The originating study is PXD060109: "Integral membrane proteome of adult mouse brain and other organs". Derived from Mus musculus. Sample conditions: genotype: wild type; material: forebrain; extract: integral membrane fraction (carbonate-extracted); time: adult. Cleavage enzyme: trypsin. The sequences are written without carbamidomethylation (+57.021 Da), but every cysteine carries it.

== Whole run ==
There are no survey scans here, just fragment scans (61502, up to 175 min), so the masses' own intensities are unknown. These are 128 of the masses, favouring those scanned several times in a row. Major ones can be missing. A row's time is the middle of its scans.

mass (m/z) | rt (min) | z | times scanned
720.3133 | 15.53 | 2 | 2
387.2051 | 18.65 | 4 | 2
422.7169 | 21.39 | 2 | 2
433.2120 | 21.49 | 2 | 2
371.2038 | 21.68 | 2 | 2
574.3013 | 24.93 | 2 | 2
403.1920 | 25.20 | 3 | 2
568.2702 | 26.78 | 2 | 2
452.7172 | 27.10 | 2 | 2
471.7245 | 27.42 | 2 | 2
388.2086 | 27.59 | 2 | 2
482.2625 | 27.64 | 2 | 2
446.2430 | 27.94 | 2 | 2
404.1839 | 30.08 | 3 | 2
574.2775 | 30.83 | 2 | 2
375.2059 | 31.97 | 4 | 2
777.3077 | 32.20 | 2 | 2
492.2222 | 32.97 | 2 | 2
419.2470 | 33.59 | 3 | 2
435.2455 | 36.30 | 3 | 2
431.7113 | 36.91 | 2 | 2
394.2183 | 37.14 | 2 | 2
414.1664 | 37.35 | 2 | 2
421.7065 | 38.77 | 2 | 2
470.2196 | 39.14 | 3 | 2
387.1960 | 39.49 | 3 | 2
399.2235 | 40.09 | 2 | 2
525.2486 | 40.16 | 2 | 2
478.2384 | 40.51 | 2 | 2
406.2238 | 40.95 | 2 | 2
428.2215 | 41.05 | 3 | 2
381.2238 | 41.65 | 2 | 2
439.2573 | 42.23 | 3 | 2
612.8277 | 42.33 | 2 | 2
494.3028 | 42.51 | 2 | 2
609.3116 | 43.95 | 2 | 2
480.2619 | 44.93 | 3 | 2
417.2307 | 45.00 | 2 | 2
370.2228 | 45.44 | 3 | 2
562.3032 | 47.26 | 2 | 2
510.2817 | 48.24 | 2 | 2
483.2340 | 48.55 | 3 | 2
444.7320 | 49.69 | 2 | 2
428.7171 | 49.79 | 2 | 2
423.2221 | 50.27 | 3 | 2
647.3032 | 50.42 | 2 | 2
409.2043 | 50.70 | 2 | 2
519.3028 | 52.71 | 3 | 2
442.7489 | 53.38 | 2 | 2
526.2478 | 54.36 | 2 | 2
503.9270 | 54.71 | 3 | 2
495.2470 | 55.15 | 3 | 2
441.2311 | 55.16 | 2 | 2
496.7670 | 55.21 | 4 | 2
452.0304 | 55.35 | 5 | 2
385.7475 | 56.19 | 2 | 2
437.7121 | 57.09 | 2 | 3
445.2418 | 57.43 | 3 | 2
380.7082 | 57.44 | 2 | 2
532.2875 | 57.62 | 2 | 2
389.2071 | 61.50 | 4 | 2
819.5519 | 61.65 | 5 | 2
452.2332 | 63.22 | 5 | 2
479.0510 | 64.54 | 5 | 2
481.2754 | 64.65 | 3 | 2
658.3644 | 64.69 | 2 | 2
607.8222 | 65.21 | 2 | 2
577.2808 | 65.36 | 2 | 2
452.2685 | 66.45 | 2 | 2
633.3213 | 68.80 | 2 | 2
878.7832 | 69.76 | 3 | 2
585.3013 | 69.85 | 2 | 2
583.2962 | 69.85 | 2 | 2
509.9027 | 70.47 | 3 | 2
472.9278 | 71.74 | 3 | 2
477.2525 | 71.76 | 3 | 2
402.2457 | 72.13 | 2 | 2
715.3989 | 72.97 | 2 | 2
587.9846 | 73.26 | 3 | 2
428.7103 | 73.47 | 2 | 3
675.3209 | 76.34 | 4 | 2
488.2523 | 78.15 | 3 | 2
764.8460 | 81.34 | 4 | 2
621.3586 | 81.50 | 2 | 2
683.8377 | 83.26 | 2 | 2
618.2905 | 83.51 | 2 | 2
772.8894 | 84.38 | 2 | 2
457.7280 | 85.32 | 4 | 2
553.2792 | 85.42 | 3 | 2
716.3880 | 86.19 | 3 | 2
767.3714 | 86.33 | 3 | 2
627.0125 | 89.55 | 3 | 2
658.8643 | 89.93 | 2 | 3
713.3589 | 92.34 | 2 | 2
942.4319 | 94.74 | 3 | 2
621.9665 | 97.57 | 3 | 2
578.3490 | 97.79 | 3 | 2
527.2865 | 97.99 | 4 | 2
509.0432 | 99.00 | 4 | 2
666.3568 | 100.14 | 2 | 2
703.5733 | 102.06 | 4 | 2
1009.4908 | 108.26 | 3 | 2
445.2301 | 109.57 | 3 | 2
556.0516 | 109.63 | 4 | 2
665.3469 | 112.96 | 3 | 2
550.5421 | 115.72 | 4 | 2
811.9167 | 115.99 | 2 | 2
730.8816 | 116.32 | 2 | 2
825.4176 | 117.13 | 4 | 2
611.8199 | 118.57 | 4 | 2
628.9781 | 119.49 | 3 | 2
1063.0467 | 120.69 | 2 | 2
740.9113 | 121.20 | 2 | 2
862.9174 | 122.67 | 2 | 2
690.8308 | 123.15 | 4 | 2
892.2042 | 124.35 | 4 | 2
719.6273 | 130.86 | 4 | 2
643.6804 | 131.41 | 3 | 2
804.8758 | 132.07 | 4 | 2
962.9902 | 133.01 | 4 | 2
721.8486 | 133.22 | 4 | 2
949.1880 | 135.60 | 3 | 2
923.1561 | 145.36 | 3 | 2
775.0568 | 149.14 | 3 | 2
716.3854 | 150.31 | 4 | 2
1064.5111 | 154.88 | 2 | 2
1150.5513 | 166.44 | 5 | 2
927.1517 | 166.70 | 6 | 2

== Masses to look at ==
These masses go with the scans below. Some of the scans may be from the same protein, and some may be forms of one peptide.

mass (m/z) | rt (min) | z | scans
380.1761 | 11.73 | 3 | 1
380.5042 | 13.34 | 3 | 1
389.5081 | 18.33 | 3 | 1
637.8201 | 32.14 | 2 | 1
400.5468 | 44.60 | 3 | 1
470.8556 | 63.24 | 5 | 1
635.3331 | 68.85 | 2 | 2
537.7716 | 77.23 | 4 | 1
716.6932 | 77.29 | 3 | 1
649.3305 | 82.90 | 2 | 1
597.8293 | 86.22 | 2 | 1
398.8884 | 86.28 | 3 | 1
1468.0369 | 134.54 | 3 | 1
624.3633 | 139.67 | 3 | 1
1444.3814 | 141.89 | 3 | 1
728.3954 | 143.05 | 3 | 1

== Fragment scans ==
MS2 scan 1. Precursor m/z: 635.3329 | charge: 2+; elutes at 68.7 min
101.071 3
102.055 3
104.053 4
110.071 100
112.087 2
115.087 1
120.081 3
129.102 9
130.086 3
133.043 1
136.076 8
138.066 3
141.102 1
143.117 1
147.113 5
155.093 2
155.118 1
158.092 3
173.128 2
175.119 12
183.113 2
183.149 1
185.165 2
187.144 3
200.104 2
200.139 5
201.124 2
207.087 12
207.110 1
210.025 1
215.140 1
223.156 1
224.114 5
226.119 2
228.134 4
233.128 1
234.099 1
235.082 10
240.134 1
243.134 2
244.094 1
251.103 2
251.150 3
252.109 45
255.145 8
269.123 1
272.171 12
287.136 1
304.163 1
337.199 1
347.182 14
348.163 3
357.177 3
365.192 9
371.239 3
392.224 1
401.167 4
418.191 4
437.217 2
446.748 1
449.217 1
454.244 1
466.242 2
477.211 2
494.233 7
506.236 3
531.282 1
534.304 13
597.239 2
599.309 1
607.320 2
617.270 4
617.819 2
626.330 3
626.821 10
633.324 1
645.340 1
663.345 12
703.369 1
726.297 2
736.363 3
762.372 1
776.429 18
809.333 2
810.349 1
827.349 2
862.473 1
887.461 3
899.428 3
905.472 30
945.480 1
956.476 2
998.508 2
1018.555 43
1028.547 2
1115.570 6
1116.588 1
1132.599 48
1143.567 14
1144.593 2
Interpretation: HNIEIEYVPR, 99%
From: Leucine-rich repeat and immunoglobulin-like domain-containing nogo receptor-interacting protein 1 (Lingo1, Q9D1T0)
Ions assigned: imm(H) 110.07, y9 1132.60, b2 252.11, y8 1018.56, y7 905.47, y6 776.43, b3-H2O 347.18, y4 534.30, y2 272.17, y1 175.12, y5 663.35, precursor-NH3(2+) 626.82, b2-NH3 235.08, b3 365.19, y2-NH3 255.15, imm(Y) 136.08, b4 494.23, y9-NH3 1115.57, internal NI-CO 200.14, a2 224.11, internal NI 228.13, precursor-H2O(2+) 626.33, y7-H2O 887.46, y3 371.24, y1-NH3 158.09, b6 736.36, b3-NH3 348.16, b7 899.43, internal NIE 357.18, imm(E) 102.06, b5 607.32, internal IE 243.13, imm(R-NH3) 112.09, b4-NH3 477.21, a4 466.24, a3 337.20, b5(2+) 304.16, y5-H2O 645.34, b2-H2O 234.10, internal IE-CO 215.14

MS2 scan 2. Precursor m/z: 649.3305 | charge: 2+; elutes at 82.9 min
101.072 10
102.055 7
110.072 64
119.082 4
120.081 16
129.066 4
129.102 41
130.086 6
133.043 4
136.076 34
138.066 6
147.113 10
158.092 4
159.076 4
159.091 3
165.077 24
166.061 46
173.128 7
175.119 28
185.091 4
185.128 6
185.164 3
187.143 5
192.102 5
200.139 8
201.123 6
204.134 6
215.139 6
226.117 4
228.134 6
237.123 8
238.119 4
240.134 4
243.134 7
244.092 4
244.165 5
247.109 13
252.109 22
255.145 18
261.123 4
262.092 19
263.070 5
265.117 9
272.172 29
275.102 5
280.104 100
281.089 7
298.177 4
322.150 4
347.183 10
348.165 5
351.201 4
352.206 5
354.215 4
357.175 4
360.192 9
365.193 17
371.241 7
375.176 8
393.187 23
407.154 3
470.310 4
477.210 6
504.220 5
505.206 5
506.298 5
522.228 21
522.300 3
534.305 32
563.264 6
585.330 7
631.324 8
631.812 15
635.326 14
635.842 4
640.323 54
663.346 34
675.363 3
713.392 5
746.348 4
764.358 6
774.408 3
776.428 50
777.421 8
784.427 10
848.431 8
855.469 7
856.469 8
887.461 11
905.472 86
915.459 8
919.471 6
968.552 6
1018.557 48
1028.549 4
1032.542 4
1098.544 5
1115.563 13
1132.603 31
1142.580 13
Against scan 1, the neutral mass is about 28.00 Da heavier. Shared peaks include scan 1's y2, y3, y4, y5, y6, y7, y8 and y9. Moved by the same mass: scan 1's b2 to 280.10, b3 to 393.19, b4 to 522.23, b6 to 764.36.
Interpretation: [+27.9949]-HNIEIEYVPR, 90%
From: Leucine-rich repeat and immunoglobulin-like domain-containing nogo receptor-interacting protein 1 (Lingo1, Q9D1T0)
Ions assigned: b2 280.10, y7 905.47, imm(H) 110.07, precursor-H2O(2+) 640.32, y6 776.43, y8 1018.56, b1 166.06, y5 663.35, imm(Y) 136.08, y4 534.31, y9 1132.60, y2 272.17, y1 175.12, b3 393.19, a2 252.11, b4 522.23, b2-H2O 262.09, y2-NH3 255.15, a3 365.19, y9-NH3 1115.56, y7-H2O 887.46, internal YVP 360.19, b3-H2O 375.18, internal NI-CO 200.14, imm(E) 102.06, y3 371.24, internal IE 243.13, internal IE-CO 215.14, a1 138.07, b6 764.36, internal NI 228.13, b4-H2O 504.22, b4-NH3 505.21, b6-H2O 746.35, y1-NH3 158.09, internal NIE 357.18, y3-NH3 354.22

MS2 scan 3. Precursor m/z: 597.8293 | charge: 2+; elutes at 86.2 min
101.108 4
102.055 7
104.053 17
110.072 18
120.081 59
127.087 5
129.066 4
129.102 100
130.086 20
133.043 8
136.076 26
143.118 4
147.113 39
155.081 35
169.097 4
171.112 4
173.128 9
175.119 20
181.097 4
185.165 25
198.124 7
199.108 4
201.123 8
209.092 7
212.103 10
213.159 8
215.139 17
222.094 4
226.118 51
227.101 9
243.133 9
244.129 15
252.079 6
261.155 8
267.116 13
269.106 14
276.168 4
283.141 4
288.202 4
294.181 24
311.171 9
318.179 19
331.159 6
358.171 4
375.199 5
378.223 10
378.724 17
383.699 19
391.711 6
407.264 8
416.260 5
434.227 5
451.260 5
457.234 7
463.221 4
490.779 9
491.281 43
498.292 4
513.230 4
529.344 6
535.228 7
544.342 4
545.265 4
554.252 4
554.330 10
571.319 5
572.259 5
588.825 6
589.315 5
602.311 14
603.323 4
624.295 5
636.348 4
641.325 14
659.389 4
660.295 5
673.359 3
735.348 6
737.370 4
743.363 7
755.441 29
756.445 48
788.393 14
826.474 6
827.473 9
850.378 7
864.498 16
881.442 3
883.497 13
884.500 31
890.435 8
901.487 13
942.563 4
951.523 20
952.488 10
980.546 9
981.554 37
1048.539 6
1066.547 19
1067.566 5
Interpretation: KDSPNVFLFK, 99%
From: Cannabinoid receptor 1 (Cnr1, P47746)
Ions assigned: y1-H2O 129.10, imm(F) 120.08, b2-H2O 226.12, y1 147.11, y2 294.18, y8 951.52, y1-NH3 130.09, y9 1066.55, y7 864.50, b2 244.13, b7 788.39, b6 641.33, b8 901.49, y4 554.33, b2-NH3 227.10, internal PNV 311.17, y3 407.26, precursor-H2O(2+) 588.83, b9 1048.54, b3 331.16, b6-NH3 624.30, internal PNVFL 571.32, precursor-NH3(2+) 589.32, y2-H2O 276.17, a1 101.11
Another precursor seems to contribute: IVPGAPELLQR/2 at m/z 596.86, with y1 175.12, b2 213.16, y3 416.26, y4 529.34, y6 755.44, y7 826.47, y8 883.50, y9 980.55

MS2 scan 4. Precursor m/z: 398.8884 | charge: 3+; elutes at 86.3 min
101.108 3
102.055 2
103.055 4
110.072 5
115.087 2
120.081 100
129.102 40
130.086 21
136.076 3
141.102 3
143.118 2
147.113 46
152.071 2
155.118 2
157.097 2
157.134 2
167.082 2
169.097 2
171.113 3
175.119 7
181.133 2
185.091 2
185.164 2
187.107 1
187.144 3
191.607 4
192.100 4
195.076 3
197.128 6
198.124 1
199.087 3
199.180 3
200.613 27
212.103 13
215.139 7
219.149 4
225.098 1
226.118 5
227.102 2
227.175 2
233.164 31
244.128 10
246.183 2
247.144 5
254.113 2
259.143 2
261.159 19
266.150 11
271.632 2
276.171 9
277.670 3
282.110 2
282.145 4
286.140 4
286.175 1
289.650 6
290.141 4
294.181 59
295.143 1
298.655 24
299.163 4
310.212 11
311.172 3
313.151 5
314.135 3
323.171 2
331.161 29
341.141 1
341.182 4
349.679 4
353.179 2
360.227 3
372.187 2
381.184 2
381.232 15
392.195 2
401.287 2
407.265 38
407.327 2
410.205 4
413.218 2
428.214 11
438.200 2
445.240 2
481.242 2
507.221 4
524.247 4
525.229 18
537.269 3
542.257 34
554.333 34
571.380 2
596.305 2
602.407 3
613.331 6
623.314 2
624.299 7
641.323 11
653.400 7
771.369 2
The same neutral mass as scan 3, at another charge and at about the same time. The peaks in common include scan 3's b2, b3, b6, y1, y2, y3 and y4.
Interpretation: KDSPNVFLFK, 99%
From: Cannabinoid receptor 1 (Cnr1, P47746)
Ions assigned: imm(F) 120.08, y2 294.18, y1 147.11, y1-H2O 129.10, y3 407.27, b5 542.26, y4 554.33, internal FL-CO 233.16, b3 331.16, y1-NH3 130.09, internal FL 261.16, b5-NH3 525.23, internal PN 212.10, b4 428.21, b6 641.32, b2 244.13, y2-H2O 276.17, b6-NH3 624.30, y5 653.40, a6 613.33, internal VF 247.14, b2-H2O 226.12, b3-H2O 313.15, b4-H2O 410.21, internal VF-CO 219.15, b5-H2O 524.25, a1 101.11, internal PNV 311.17, internal VFL 360.23, b3-NH3 314.14, y4(2+) 277.67, b5(2+) 271.63, b2-NH3 227.10, internal SP-H2O 167.08, b6-H2O 623.31, b7-NH3 771.37, internal SP 185.09, internal SP-CO 157.10

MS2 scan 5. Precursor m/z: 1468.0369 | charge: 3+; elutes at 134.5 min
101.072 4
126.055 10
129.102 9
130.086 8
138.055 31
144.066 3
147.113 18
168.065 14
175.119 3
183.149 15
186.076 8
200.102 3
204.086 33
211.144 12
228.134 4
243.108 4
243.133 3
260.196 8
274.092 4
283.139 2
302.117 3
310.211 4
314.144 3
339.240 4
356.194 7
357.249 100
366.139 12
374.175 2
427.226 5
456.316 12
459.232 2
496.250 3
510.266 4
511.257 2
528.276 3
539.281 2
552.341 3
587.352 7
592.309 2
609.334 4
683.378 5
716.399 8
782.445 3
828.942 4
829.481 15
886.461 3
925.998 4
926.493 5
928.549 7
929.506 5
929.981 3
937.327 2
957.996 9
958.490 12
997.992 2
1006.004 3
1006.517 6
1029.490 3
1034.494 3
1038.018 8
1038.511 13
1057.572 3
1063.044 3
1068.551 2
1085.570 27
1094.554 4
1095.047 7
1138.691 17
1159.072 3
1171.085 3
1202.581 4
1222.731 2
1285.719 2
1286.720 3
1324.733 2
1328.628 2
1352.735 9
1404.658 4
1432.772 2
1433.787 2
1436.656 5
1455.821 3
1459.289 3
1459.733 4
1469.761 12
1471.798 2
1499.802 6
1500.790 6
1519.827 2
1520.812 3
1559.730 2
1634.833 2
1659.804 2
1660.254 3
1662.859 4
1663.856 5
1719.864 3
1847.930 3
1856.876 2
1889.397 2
Interpretation: unassigned

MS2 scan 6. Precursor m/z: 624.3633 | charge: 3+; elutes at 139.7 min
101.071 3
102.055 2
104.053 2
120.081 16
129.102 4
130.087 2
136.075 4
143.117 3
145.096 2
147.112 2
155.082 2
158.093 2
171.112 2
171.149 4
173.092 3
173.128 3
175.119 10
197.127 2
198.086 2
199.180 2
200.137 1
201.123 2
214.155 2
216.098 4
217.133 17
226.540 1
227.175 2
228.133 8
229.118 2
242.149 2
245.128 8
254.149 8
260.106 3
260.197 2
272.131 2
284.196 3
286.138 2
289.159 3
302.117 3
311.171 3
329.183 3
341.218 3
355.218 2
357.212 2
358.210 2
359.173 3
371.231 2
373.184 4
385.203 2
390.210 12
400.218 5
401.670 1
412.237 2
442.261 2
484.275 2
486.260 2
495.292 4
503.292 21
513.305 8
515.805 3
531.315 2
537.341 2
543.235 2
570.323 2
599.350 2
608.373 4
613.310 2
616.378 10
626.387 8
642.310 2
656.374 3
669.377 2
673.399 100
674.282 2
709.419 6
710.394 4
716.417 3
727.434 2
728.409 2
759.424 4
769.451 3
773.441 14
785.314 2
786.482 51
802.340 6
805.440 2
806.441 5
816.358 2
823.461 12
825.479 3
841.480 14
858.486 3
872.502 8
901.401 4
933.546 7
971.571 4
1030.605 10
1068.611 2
Interpretation: ATVQLLTNPFIGLLTNR, 99%
From: Synaptic vesicular amine transporter (Slc18a2, Q8BRU6)
Ions assigned: y6 673.40, y7 786.48, y4 503.29, internal PF-CO 217.13, imm(F) 120.08, b8 841.48, y3 390.21, b8-H2O 823.46, y5 616.38, y9 1030.61, y1 175.12, b6 626.39, b3-H2O 254.15, b5 513.31, internal VQ 228.13, internal PF 245.13, y8 933.55, b7-H2O 709.42, b4 400.22, b5-H2O 495.29, b6-H2O 608.37, y3-NH3 373.18, internal TN 216.10, b2 173.09, y6-NH3 656.37, internal TVQ-H2O 311.17, internal VQL 341.22, internal IGL 284.20, internal NPF 359.17, y9(2+) 515.81, internal IG-CO 143.12, internal TV-CO 173.13, imm(Q) 101.07, y7-NH3 769.45, internal TVQ 329.18, y2 289.16, internal QL-CO 214.16, a2 145.10, internal QL 242.15, internal IG 171.11, internal PFI 358.21, y5-NH3 599.35, internal LL-CO 199.18, b2-H2O 155.08, internal TV 201.12, b7 727.43, y1-NH3 158.09, internal LL 227.18, internal TN-H2O 198.09, internal VQ-CO 200.14

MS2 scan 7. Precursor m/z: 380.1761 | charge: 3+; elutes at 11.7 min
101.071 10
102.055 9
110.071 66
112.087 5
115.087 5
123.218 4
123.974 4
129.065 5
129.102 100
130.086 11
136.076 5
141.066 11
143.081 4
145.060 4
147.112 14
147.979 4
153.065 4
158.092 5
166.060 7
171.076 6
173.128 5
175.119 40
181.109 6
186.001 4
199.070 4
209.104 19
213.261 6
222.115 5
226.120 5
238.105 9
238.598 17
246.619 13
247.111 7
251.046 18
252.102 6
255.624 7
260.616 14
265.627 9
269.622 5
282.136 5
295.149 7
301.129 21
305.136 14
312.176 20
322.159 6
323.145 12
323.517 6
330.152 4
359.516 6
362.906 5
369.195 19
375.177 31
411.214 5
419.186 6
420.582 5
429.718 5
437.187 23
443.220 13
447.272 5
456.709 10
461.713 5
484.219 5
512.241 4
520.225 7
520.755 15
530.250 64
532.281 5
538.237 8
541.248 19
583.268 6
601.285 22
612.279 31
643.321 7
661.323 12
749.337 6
Interpretation: HANNTASMHR, 99%
From: Cannabinoid receptor 1 (Cnr1, P47746)
Ions assigned: imm(H) 110.07, y4 530.25, y1 175.12, b4 437.19, y5 601.29, y2 312.18, b2 209.10, b6(2+) 305.14, b5-H2O(2+) 260.62, y3 443.22, b3 323.15, y8-H2O(2+) 456.71, y4(2+) 265.63, b5 538.24, b5-H2O 520.23, a3 295.15, y5-H2O 583.27, b4-H2O 419.19, a2 181.11, b5(2+) 269.62, y1-NH3 158.09, y3(2+) 222.12, imm(R-NH3) 112.09, y4-H2O 512.24

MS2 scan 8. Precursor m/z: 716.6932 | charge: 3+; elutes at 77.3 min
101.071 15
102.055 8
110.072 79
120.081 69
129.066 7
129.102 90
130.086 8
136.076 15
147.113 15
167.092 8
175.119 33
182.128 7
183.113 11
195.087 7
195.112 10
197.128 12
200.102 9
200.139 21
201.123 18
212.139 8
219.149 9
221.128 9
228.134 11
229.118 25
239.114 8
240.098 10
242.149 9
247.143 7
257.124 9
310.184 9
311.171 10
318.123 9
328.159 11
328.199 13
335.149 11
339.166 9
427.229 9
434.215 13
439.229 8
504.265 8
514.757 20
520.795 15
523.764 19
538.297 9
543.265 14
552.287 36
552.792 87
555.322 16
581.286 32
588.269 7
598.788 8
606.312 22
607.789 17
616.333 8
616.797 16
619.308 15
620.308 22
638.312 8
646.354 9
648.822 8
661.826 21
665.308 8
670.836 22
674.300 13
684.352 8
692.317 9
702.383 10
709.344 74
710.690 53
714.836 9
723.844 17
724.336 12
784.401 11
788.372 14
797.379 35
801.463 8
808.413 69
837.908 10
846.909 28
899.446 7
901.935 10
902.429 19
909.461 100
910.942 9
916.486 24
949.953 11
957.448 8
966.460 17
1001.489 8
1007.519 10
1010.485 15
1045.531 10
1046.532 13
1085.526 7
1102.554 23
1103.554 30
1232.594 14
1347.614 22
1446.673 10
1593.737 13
Interpretation: KAQQVFVDEGHTVQFVCR, 99%
From: Leucine-rich repeat and immunoglobulin-like domain-containing nogo receptor-interacting protein 1 (Lingo1, Q9D1T0)
Ions assigned: y7 909.46, imm(H) 110.07, y5 709.34, y6 808.41, imm(F) 120.08, precursor-H2O(3+) 710.69, y13(2+) 797.38, y1 175.12, y4 581.29, y9 1103.55, y14(2+) 846.91, b8 916.49, b10 1102.55, y11 1347.61, b11(2+) 620.31, b12(2+) 670.84, b2 200.14, b12-H2O(2+) 661.83, b9-NH3(2+) 514.76, y8(2+) 523.76, y15-NH3(2+) 902.43, internal TV 201.12, y10-H2O(2+) 607.79, y12(2+) 723.84, y16-NH3(2+) 966.46, y10(2+) 616.80, b5 555.32, y17(2+) 1010.49, imm(Q) 101.07, y13-H2O(2+) 788.37, y10 1232.59, b10-NH3(2+) 543.27, y8 1046.53, y13 1593.74, y11(2+) 674.30, y3 434.22, b3 328.20, b2-NH3 183.11, y2 335.15, internal AQQ 328.16, internal QV 228.13, b14(2+) 784.40, y12 1446.67, b3-NH3 311.17, y15-H2O(2+) 901.94, b9 1045.53, y14-H2O(2+) 837.91, b6 702.38, y5-NH3 692.32, internal VF-CO 219.15, b5-NH3 538.30, internal QQ 257.12, internal AQ 200.10, y15(2+) 910.94, y2-NH3 318.12, y12-H2O(2+) 714.84, b3-H2O 310.18, internal AQQV 427.23, internal HT 239.11, internal GH-CO 167.09, imm(E) 102.06, b7 801.46, b4-NH3 439.23, y11-H2O(2+) 665.31, y17-H2O(2+) 1001.49, internal GH 195.09, b10-NH3 1085.53, b2-H2O 182.13, internal VF 247.14, b8-NH3 899.45

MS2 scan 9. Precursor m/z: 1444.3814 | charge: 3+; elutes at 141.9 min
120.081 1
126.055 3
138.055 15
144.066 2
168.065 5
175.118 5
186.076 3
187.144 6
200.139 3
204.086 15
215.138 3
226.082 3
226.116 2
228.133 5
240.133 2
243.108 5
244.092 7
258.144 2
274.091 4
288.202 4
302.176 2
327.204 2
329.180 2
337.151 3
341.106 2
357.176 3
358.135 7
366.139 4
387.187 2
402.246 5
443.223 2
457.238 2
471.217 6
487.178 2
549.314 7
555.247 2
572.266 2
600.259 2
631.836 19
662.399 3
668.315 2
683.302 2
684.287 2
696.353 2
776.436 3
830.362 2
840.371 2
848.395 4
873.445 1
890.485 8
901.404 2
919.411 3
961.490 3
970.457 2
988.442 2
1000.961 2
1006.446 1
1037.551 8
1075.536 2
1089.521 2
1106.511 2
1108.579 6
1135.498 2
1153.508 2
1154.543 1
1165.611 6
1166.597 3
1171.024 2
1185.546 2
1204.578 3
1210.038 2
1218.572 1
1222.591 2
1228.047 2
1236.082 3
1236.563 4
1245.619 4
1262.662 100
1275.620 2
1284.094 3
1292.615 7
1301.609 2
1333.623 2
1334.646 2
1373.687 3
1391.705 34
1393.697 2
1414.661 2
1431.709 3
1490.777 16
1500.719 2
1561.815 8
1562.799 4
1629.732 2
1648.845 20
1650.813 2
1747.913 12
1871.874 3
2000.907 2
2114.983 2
Interpretation: TLNQDEFASFPHLEELELNENIVSAVEPGAFNNLFNLR, 99%
From: Leucine-rich repeat and immunoglobulin-like domain-containing nogo receptor-interacting protein 1 (Lingo1, Q9D1T0)
Ions assigned: y11 1262.66, y12 1391.71, y15 1648.85, y11(2+) 631.84, y13 1490.78, y16 1747.91, y8 1037.55, y14 1561.82, y7 890.49, y4 549.31, internal NQD 358.14, b22(2+) 1292.62, internal QD 244.09, y10 1165.61, y9 1108.58, internal LNQD 471.22, a2 187.14, y3 402.25, y1 175.12, internal NQ 243.11, internal LN 228.13, y2 288.20, y11-NH3 1245.62, y6 776.44, y12-H2O 1373.69, internal ELN 357.18, y5 662.40, b2 215.14, b21(2+) 1236.08, b16 1871.87, b22-NH3(2+) 1284.09, internal LN-CO 200.14, b8 919.41, b5 572.27, internal NQDE 487.18, b10 1153.51, b6-H2O 683.30, internal VSA 258.14, b4 457.24, b8-H2O 901.40, b23-NH3(2+) 1333.62, y12(2+) 696.35, b3 329.18, internal VSA-H2O 240.13, internal PGA 226.12, internal NIV 327.20, b6-NH3 684.29, internal SAVE 387.19, b13 1500.72, b7-H2O 830.36, b9-H2O 988.44, b14 1629.73, b10-H2O 1135.50, b17 2000.91, b5-NH3 555.25, b17(2+) 1000.96, y7-NH3 873.45, b9 1006.45, imm(F) 120.08

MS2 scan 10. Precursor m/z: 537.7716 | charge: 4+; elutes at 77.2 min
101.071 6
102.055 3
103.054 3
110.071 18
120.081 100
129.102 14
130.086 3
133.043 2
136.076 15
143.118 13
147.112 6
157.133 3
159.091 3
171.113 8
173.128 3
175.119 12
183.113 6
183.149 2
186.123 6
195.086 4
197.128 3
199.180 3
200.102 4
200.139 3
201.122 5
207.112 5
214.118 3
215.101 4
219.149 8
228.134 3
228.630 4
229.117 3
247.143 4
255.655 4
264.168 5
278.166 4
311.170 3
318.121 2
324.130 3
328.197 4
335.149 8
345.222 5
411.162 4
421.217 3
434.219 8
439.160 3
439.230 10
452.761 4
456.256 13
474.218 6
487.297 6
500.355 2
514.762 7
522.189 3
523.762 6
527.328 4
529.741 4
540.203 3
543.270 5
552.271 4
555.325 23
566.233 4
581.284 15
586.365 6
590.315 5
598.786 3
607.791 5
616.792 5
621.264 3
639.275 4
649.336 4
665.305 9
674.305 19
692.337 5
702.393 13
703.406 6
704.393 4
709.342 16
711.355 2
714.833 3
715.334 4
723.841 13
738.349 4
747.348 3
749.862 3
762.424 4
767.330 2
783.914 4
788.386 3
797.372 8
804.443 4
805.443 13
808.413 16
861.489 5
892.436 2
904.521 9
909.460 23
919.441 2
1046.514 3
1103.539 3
Same neutral mass as scan 8, at another charge and at about the same time. Shared peaks include scan 8's y7, y8, y8(2+), y9, y10(2+), y11(2+), y12(2+) and y13(2+).
Interpretation: KAQQVFVDEGHTVQFVCR, 99%
From: Leucine-rich repeat and immunoglobulin-like domain-containing nogo receptor-interacting protein 1 (Lingo1, Q9D1T0)
Ions assigned: imm(F) 120.08, y7 909.46, b5 555.33, y11(2+) 674.31, imm(H) 110.07, y6 808.41, y5 709.34, y4 581.28, b4 456.26, b6 702.39, y12(2+) 723.84, y1 175.12, b4-NH3 439.23, y11-H2O(2+) 665.31, y3 434.22, internal VF-CO 219.15, y2 335.15, y13(2+) 797.37, b9-NH3(2+) 514.76, b2-NH3 183.11, imm(Q) 101.07, y8(2+) 523.76, internal TV 201.12, y10(2+) 616.79, b10-NH3(2+) 543.27, y10-H2O(2+) 607.79, internal AQ 200.10, y9(2+) 552.27, b4(2+) 228.63, internal GH 195.09, b5(2+) 278.17, internal VF 247.14, a5 527.33, y12-NH3(2+) 715.33, b3 328.20, internal VD 215.10, imm(E) 102.06, internal EGH 324.13, b2 200.14, internal QV 228.13, y12-H2O(2+) 714.83, y9 1103.54, internal TV-CO 173.13, y8 1046.51, b3-NH3 311.17, y2-NH3 318.12, b13-H2O(2+) 711.36, y7-NH3 892.44, imm(C(cam)) 133.04

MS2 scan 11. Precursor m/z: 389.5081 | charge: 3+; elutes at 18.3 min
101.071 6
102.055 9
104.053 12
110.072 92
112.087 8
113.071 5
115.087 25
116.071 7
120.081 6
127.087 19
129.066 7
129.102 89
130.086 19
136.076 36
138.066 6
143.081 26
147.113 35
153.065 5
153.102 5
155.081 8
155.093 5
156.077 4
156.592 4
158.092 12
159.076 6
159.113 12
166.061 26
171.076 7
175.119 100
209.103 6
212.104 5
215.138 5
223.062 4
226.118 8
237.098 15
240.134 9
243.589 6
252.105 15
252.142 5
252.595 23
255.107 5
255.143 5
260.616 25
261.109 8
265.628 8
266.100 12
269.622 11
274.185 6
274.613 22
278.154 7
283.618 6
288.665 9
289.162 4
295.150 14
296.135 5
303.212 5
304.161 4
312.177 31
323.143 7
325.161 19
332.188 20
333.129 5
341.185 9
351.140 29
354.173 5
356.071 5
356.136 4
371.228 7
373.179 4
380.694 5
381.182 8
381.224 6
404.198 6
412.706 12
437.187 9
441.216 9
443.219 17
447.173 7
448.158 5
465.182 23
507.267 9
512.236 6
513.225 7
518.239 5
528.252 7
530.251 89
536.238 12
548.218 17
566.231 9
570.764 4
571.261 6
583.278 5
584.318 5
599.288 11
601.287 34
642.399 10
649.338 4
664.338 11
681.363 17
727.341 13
Against scan 7, this peptide measures about 28.00 Da heavier. Recurring here: that scan's y1, y2, y3, y4, y4(2+) and y5. Moved by the same mass, divided by the ion's charge: scan 7's b2 to 237.10, b3 to 351.14, b4 to 465.18, b5 to 566.23, b5(2+) to 283.62.
Interpretation: [+27.9949]-HANNTASMHR, 85%
From: Cannabinoid receptor 1 (Cnr1, P47746)
Ions assigned: y1 175.12, imm(H) 110.07, y4 530.25, y5 601.29, y2 312.18, b3 351.14, b1 166.06, b4 465.18, b5-H2O(2+) 274.61, y3 443.22, b5-H2O 548.22, b2 237.10, y2-NH3 295.15, y1-NH3 158.09, imm(M) 104.05, a4 437.19, b5 566.23, y4(2+) 265.63, imm(R-NH3) 112.09, y4-NH3 513.23, a3 323.14, b4-H2O 447.17, a2 209.10, b5(2+) 283.62, internal AS 159.08, y4-H2O 512.24, a1 138.07, y5-H2O 583.28, b3-H2O 333.13, b4-NH3 448.16, internal SMH 356.14, y2(2+) 156.59

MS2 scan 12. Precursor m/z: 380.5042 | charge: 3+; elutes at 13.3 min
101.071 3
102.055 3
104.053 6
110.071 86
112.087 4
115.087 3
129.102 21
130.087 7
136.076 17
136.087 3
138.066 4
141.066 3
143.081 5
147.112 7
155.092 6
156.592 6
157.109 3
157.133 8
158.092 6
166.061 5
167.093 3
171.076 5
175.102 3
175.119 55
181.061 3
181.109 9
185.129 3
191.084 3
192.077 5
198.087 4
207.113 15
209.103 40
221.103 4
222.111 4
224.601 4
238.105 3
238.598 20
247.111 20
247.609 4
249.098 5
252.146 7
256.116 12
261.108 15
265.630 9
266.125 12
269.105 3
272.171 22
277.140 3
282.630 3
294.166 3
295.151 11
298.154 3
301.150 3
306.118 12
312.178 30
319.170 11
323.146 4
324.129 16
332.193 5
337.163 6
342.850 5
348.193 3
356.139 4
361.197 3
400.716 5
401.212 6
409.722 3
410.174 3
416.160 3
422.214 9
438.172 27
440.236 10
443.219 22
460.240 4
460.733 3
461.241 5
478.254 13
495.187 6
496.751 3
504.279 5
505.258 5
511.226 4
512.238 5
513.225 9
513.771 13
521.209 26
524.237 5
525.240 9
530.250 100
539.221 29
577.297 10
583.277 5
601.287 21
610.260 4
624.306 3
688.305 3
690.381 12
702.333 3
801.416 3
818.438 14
Compared with scan 7, this peptide measures about 0.98 Da heavier. Recurring here: that scan's b2, y1, y2, y3, y3(2+), y4, y4(2+) and y5. Shifted by that mass: scan 7's b3 to 324.13, b4 to 438.17, b5 to 539.22.
Interpretation: HAN[+0.9840]NTASMHR, 80%; else HANN[+0.9840]TASMHR, 20%
These differ only in where the modification sits.
From: Cannabinoid receptor 1 (Cnr1, P47746)
Ions assigned for the first candidate: y4 530.25, imm(H) 110.07, y1 175.12, b2 209.10, y2 312.18, b5 539.22, b4 438.17, b5-H2O 521.21, y3 443.22, y5 601.29, b3 324.13, b5-H2O(2+) 261.11, b3-H2O 306.12, y2-NH3 295.15, y4(2+) 265.63, y4-NH3 513.23, a2 181.11, y2(2+) 156.59, imm(M) 104.05, y1-NH3 158.09, y4-H2O 512.24, y5-H2O 583.28, a5 511.23, internal SMH 356.14, b6 610.26, y3(2+) 222.11, imm(R-NH3) 112.09, y2-H2O 294.17, internal MH 269.11, y1-H2O 157.11, y5(2+) 301.15, y6 702.33

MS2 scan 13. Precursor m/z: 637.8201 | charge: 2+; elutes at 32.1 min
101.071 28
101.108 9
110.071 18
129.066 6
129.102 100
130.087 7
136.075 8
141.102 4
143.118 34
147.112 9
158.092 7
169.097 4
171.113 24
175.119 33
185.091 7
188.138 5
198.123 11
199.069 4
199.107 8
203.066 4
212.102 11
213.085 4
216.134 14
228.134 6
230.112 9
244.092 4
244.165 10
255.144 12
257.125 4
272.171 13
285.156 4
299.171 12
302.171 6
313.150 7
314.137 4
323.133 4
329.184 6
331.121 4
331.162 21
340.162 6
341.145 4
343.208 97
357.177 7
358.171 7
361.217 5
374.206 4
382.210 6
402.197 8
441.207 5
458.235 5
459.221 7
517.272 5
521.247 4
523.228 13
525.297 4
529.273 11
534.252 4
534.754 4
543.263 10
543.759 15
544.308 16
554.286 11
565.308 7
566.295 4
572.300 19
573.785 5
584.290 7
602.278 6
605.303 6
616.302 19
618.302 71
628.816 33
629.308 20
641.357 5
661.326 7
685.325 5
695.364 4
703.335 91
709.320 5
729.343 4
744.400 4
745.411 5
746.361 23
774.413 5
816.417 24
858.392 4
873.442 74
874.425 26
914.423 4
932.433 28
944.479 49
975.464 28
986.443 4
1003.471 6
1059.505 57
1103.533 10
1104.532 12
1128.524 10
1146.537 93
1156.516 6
Interpretation: KSDAGISSADAPR, 99%
From: Leucine-rich repeat and immunoglobulin-like domain-containing nogo receptor-interacting protein 1 (Lingo1, Q9D1T0)
Ions assigned: y3 343.21, y12 1146.54, y7 703.34, y9 873.44, y11 1059.51, y10 944.48, internal GI-CO 143.12, y1 175.12, precursor-H2O(2+) 628.82, internal AG-CO 101.07, b10 932.43, y8 816.42, internal GI 171.11, b8 746.36, b3 331.16, precursor-NH3(2+) 629.31, y6 616.30, b6 572.30, a6 544.31, b2 216.13, y2 272.17, y2-NH3 255.14, b2-H2O 198.12, y5 529.27, y12-H2O 1128.52, a1 101.11, b2-NH3 199.11, b4 402.20, b3-H2O 313.15, y1-NH3 158.09, internal DAGI 357.18, b5 459.22, internal AGIS 329.18, internal AG 129.07, b11 1003.47, y7-H2O 685.33, b5-H2O 441.21, y4 458.24, a2 188.14, y11-H2O(2+) 521.25, internal SDAG 331.12, b8-NH3 729.34, b11-NH3 986.44, internal AP 169.10, b10-H2O 914.42, a4 374.21, internal DAG 244.09, internal SD 203.07, b3-NH3 314.14, internal AP-CO 141.10

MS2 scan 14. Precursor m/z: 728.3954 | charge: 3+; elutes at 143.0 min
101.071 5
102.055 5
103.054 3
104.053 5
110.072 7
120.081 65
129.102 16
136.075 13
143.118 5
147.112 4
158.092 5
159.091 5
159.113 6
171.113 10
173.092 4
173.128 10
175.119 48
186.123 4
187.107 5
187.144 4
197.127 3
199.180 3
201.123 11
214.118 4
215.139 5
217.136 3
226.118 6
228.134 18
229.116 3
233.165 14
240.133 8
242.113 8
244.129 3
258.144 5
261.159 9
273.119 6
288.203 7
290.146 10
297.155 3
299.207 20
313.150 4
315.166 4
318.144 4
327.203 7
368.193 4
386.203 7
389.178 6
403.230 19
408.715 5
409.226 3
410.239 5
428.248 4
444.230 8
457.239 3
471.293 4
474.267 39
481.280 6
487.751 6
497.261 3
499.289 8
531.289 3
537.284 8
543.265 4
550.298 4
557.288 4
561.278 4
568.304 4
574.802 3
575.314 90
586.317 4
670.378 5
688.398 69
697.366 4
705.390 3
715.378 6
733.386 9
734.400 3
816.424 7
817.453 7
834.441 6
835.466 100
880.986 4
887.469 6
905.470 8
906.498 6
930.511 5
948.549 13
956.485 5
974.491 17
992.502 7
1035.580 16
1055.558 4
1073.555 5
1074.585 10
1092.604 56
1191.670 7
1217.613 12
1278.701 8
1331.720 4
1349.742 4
Interpretation: LGGVTASFTASVGSLFLTAIDR, 99%
From: Cannabinoid receptor 1 (Cnr1, P47746)
Ions assigned: y7 835.47, y5 575.31, y6 688.40, imm(F) 120.08, y10 1092.60, y1 175.12, y4 474.27, a4 299.21, y3 403.23, b3 228.13, b11-H2O 974.49, y9 1035.58, internal LF-CO 233.17, y8 948.55, b14-H2O 1217.61, internal VT 201.12, y2 290.15, y10-H2O 1074.59, b2 171.11, internal VT-CO 173.13, internal LF 261.16, b8 733.39, b6 499.29, internal GVT-H2O 240.13, y12 1278.70, b10 905.47, b4 327.20, b11 992.50, y11 1191.67, y3-NH3 386.20, b9-H2O 816.42, y7-H2O 817.45, b9 834.44, internal SV-CO 159.11, b6-H2O 481.28, internal SVG-H2O 226.12, b8-H2O 715.38, b10-H2O 887.47, y2-NH3 273.12, b12-H2O 1073.56, internal GVT 258.14, internal SV 187.11, internal LT 215.14, a2 143.12, y1-NH3 158.09, b5-H2O 410.24, b7-H2O 568.30, internal TA 173.09, internal LT-CO 187.14, a6 471.29, b7 586.32, internal GGVT 315.17, internal GGV 214.12, y13 1349.74, b5 428.25, y13-H2O 1331.72, internal LT-H2O 197.13, internal SVG 244.13, y4-NH3 457.24, internal ID 229.12, a8 705.39

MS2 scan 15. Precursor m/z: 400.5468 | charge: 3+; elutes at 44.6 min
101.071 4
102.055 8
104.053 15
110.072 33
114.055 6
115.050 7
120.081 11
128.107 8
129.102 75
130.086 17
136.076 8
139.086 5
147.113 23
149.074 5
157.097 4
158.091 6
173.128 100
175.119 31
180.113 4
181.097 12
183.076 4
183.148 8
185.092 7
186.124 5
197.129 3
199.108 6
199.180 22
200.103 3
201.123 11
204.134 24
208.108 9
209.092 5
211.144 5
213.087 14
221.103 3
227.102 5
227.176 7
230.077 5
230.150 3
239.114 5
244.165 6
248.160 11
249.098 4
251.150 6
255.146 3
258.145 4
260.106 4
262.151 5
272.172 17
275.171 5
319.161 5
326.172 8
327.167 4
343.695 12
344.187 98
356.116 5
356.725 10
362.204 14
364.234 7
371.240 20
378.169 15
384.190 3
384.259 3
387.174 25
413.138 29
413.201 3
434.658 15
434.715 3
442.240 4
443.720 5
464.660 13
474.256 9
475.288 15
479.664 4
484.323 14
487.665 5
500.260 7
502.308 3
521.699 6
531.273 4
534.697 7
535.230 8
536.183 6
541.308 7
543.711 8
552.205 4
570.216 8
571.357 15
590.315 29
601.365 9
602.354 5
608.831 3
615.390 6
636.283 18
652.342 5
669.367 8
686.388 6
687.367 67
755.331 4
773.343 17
Interpretation: SIIIHTSEDGK, 99%
From: Cannabinoid receptor 1 (Cnr1, P47746)
Ions assigned: a2 173.13, y1-H2O 129.10, imm(H) 110.07, y7(2+) 387.17, y2 204.13, y1 147.11, y6 636.28, y7 773.34, y1-NH3 130.09, y7-H2O(2+) 378.17, b2 201.12, imm(E) 102.06, internal IIH 364.23, y9(2+) 500.26, y8(2+) 443.72, y3 319.16, y2-H2O 186.12, y7-H2O 755.33, y8-H2O(2+) 434.72

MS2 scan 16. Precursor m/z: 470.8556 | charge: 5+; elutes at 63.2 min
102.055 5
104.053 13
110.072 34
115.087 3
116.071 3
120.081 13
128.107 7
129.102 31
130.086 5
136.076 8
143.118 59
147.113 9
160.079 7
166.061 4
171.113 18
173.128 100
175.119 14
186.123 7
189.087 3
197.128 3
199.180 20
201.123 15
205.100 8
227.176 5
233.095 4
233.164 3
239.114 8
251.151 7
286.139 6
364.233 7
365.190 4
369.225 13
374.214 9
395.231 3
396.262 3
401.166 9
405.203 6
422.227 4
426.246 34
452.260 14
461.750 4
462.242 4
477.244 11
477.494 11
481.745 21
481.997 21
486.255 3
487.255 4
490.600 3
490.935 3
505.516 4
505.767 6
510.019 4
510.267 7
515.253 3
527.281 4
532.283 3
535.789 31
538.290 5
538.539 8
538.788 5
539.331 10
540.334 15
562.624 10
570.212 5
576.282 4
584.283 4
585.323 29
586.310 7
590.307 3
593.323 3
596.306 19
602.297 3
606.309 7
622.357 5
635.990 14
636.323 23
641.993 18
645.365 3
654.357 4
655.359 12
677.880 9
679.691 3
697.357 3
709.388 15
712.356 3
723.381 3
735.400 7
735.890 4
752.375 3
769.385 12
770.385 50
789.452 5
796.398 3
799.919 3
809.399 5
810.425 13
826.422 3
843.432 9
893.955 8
Interpretation: SIIIHTSEDGKVQVTRPDQAR, 99%
From: Cannabinoid receptor 1 (Cnr1, P47746)
Ions assigned: a2 173.13, imm(H) 110.07, y9(2+) 535.79, y10(2+) 585.32, y16(3+) 596.31, y17(3+) 641.99, b2 201.12, y12(3+) 452.26, y1 175.12, y15(3+) 562.62, y3 374.21, y12(2+) 677.88, y7 843.43, y16(2+) 893.96, internal IIH 364.23, y13(2+) 735.40, imm(E) 102.06, y7(2+) 422.23, y9-NH3(2+) 527.28, y14(2+) 799.92, y13(3+) 13C 490.94, y7-NH3 826.42, y13(3+) 490.60, y18(3+) 679.69
Another precursor seems to contribute: GIDDLGPPR/2 at m/z 470.25, with b2 171.11, b3 286.14, y3 369.23, b4 401.17, y4 426.25, y5 539.33, y6 654.36, y7 769.39

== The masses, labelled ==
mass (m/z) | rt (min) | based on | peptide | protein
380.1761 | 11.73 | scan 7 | HANNTASMHR | Cnr1
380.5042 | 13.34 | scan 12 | HAN[+0.9840]NTASMHR (site uncertain) | Cnr1
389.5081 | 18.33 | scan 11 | [+27.9949]-HANNTASMHR | Cnr1
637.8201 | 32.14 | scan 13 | KSDAGISSADAPR | Lingo1
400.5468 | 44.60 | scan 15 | SIIIHTSEDGK | Cnr1
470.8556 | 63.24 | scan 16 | SIIIHTSEDGKVQVTRPDQAR | Cnr1
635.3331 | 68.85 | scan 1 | HNIEIEYVPR | Lingo1
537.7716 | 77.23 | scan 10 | KAQQVFVDEGHTVQFVCR | Lingo1
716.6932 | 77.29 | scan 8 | KAQQVFVDEGHTVQFVCR | Lingo1
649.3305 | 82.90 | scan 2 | [+27.9949]-HNIEIEYVPR | Lingo1
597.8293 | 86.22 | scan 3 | KDSPNVFLFK | Cnr1
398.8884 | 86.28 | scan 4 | KDSPNVFLFK | Cnr1
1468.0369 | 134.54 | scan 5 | no label | -
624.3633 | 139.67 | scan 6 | ATVQLLTNPFIGLLTNR | Slc18a2
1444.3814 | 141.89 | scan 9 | TLNQDEFASFPHLEELELNENIVSAVEPGAFNNLFNLR | Lingo1
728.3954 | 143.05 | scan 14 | LGGVTASFTASVGSLFLTAIDR | Cnr1

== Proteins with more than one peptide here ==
- Scans 1, 2, 8, 9, 10 and 13: 4 peptides of Leucine-rich repeat and immunoglobulin-like domain-containing nogo receptor-interacting protein 1 (Lingo1, Q9D1T0). These scans cover residues 79-116, 424-441 and 585-607 of its 614 residues.
- Scans 3, 4, 7, 11, 12, 14, 15 and 16: 5 peptides of Cannabinoid receptor 1 (Cnr1, P47746). These scans cover residues 184-215, 317-337 and 436-445 of its 473 residues.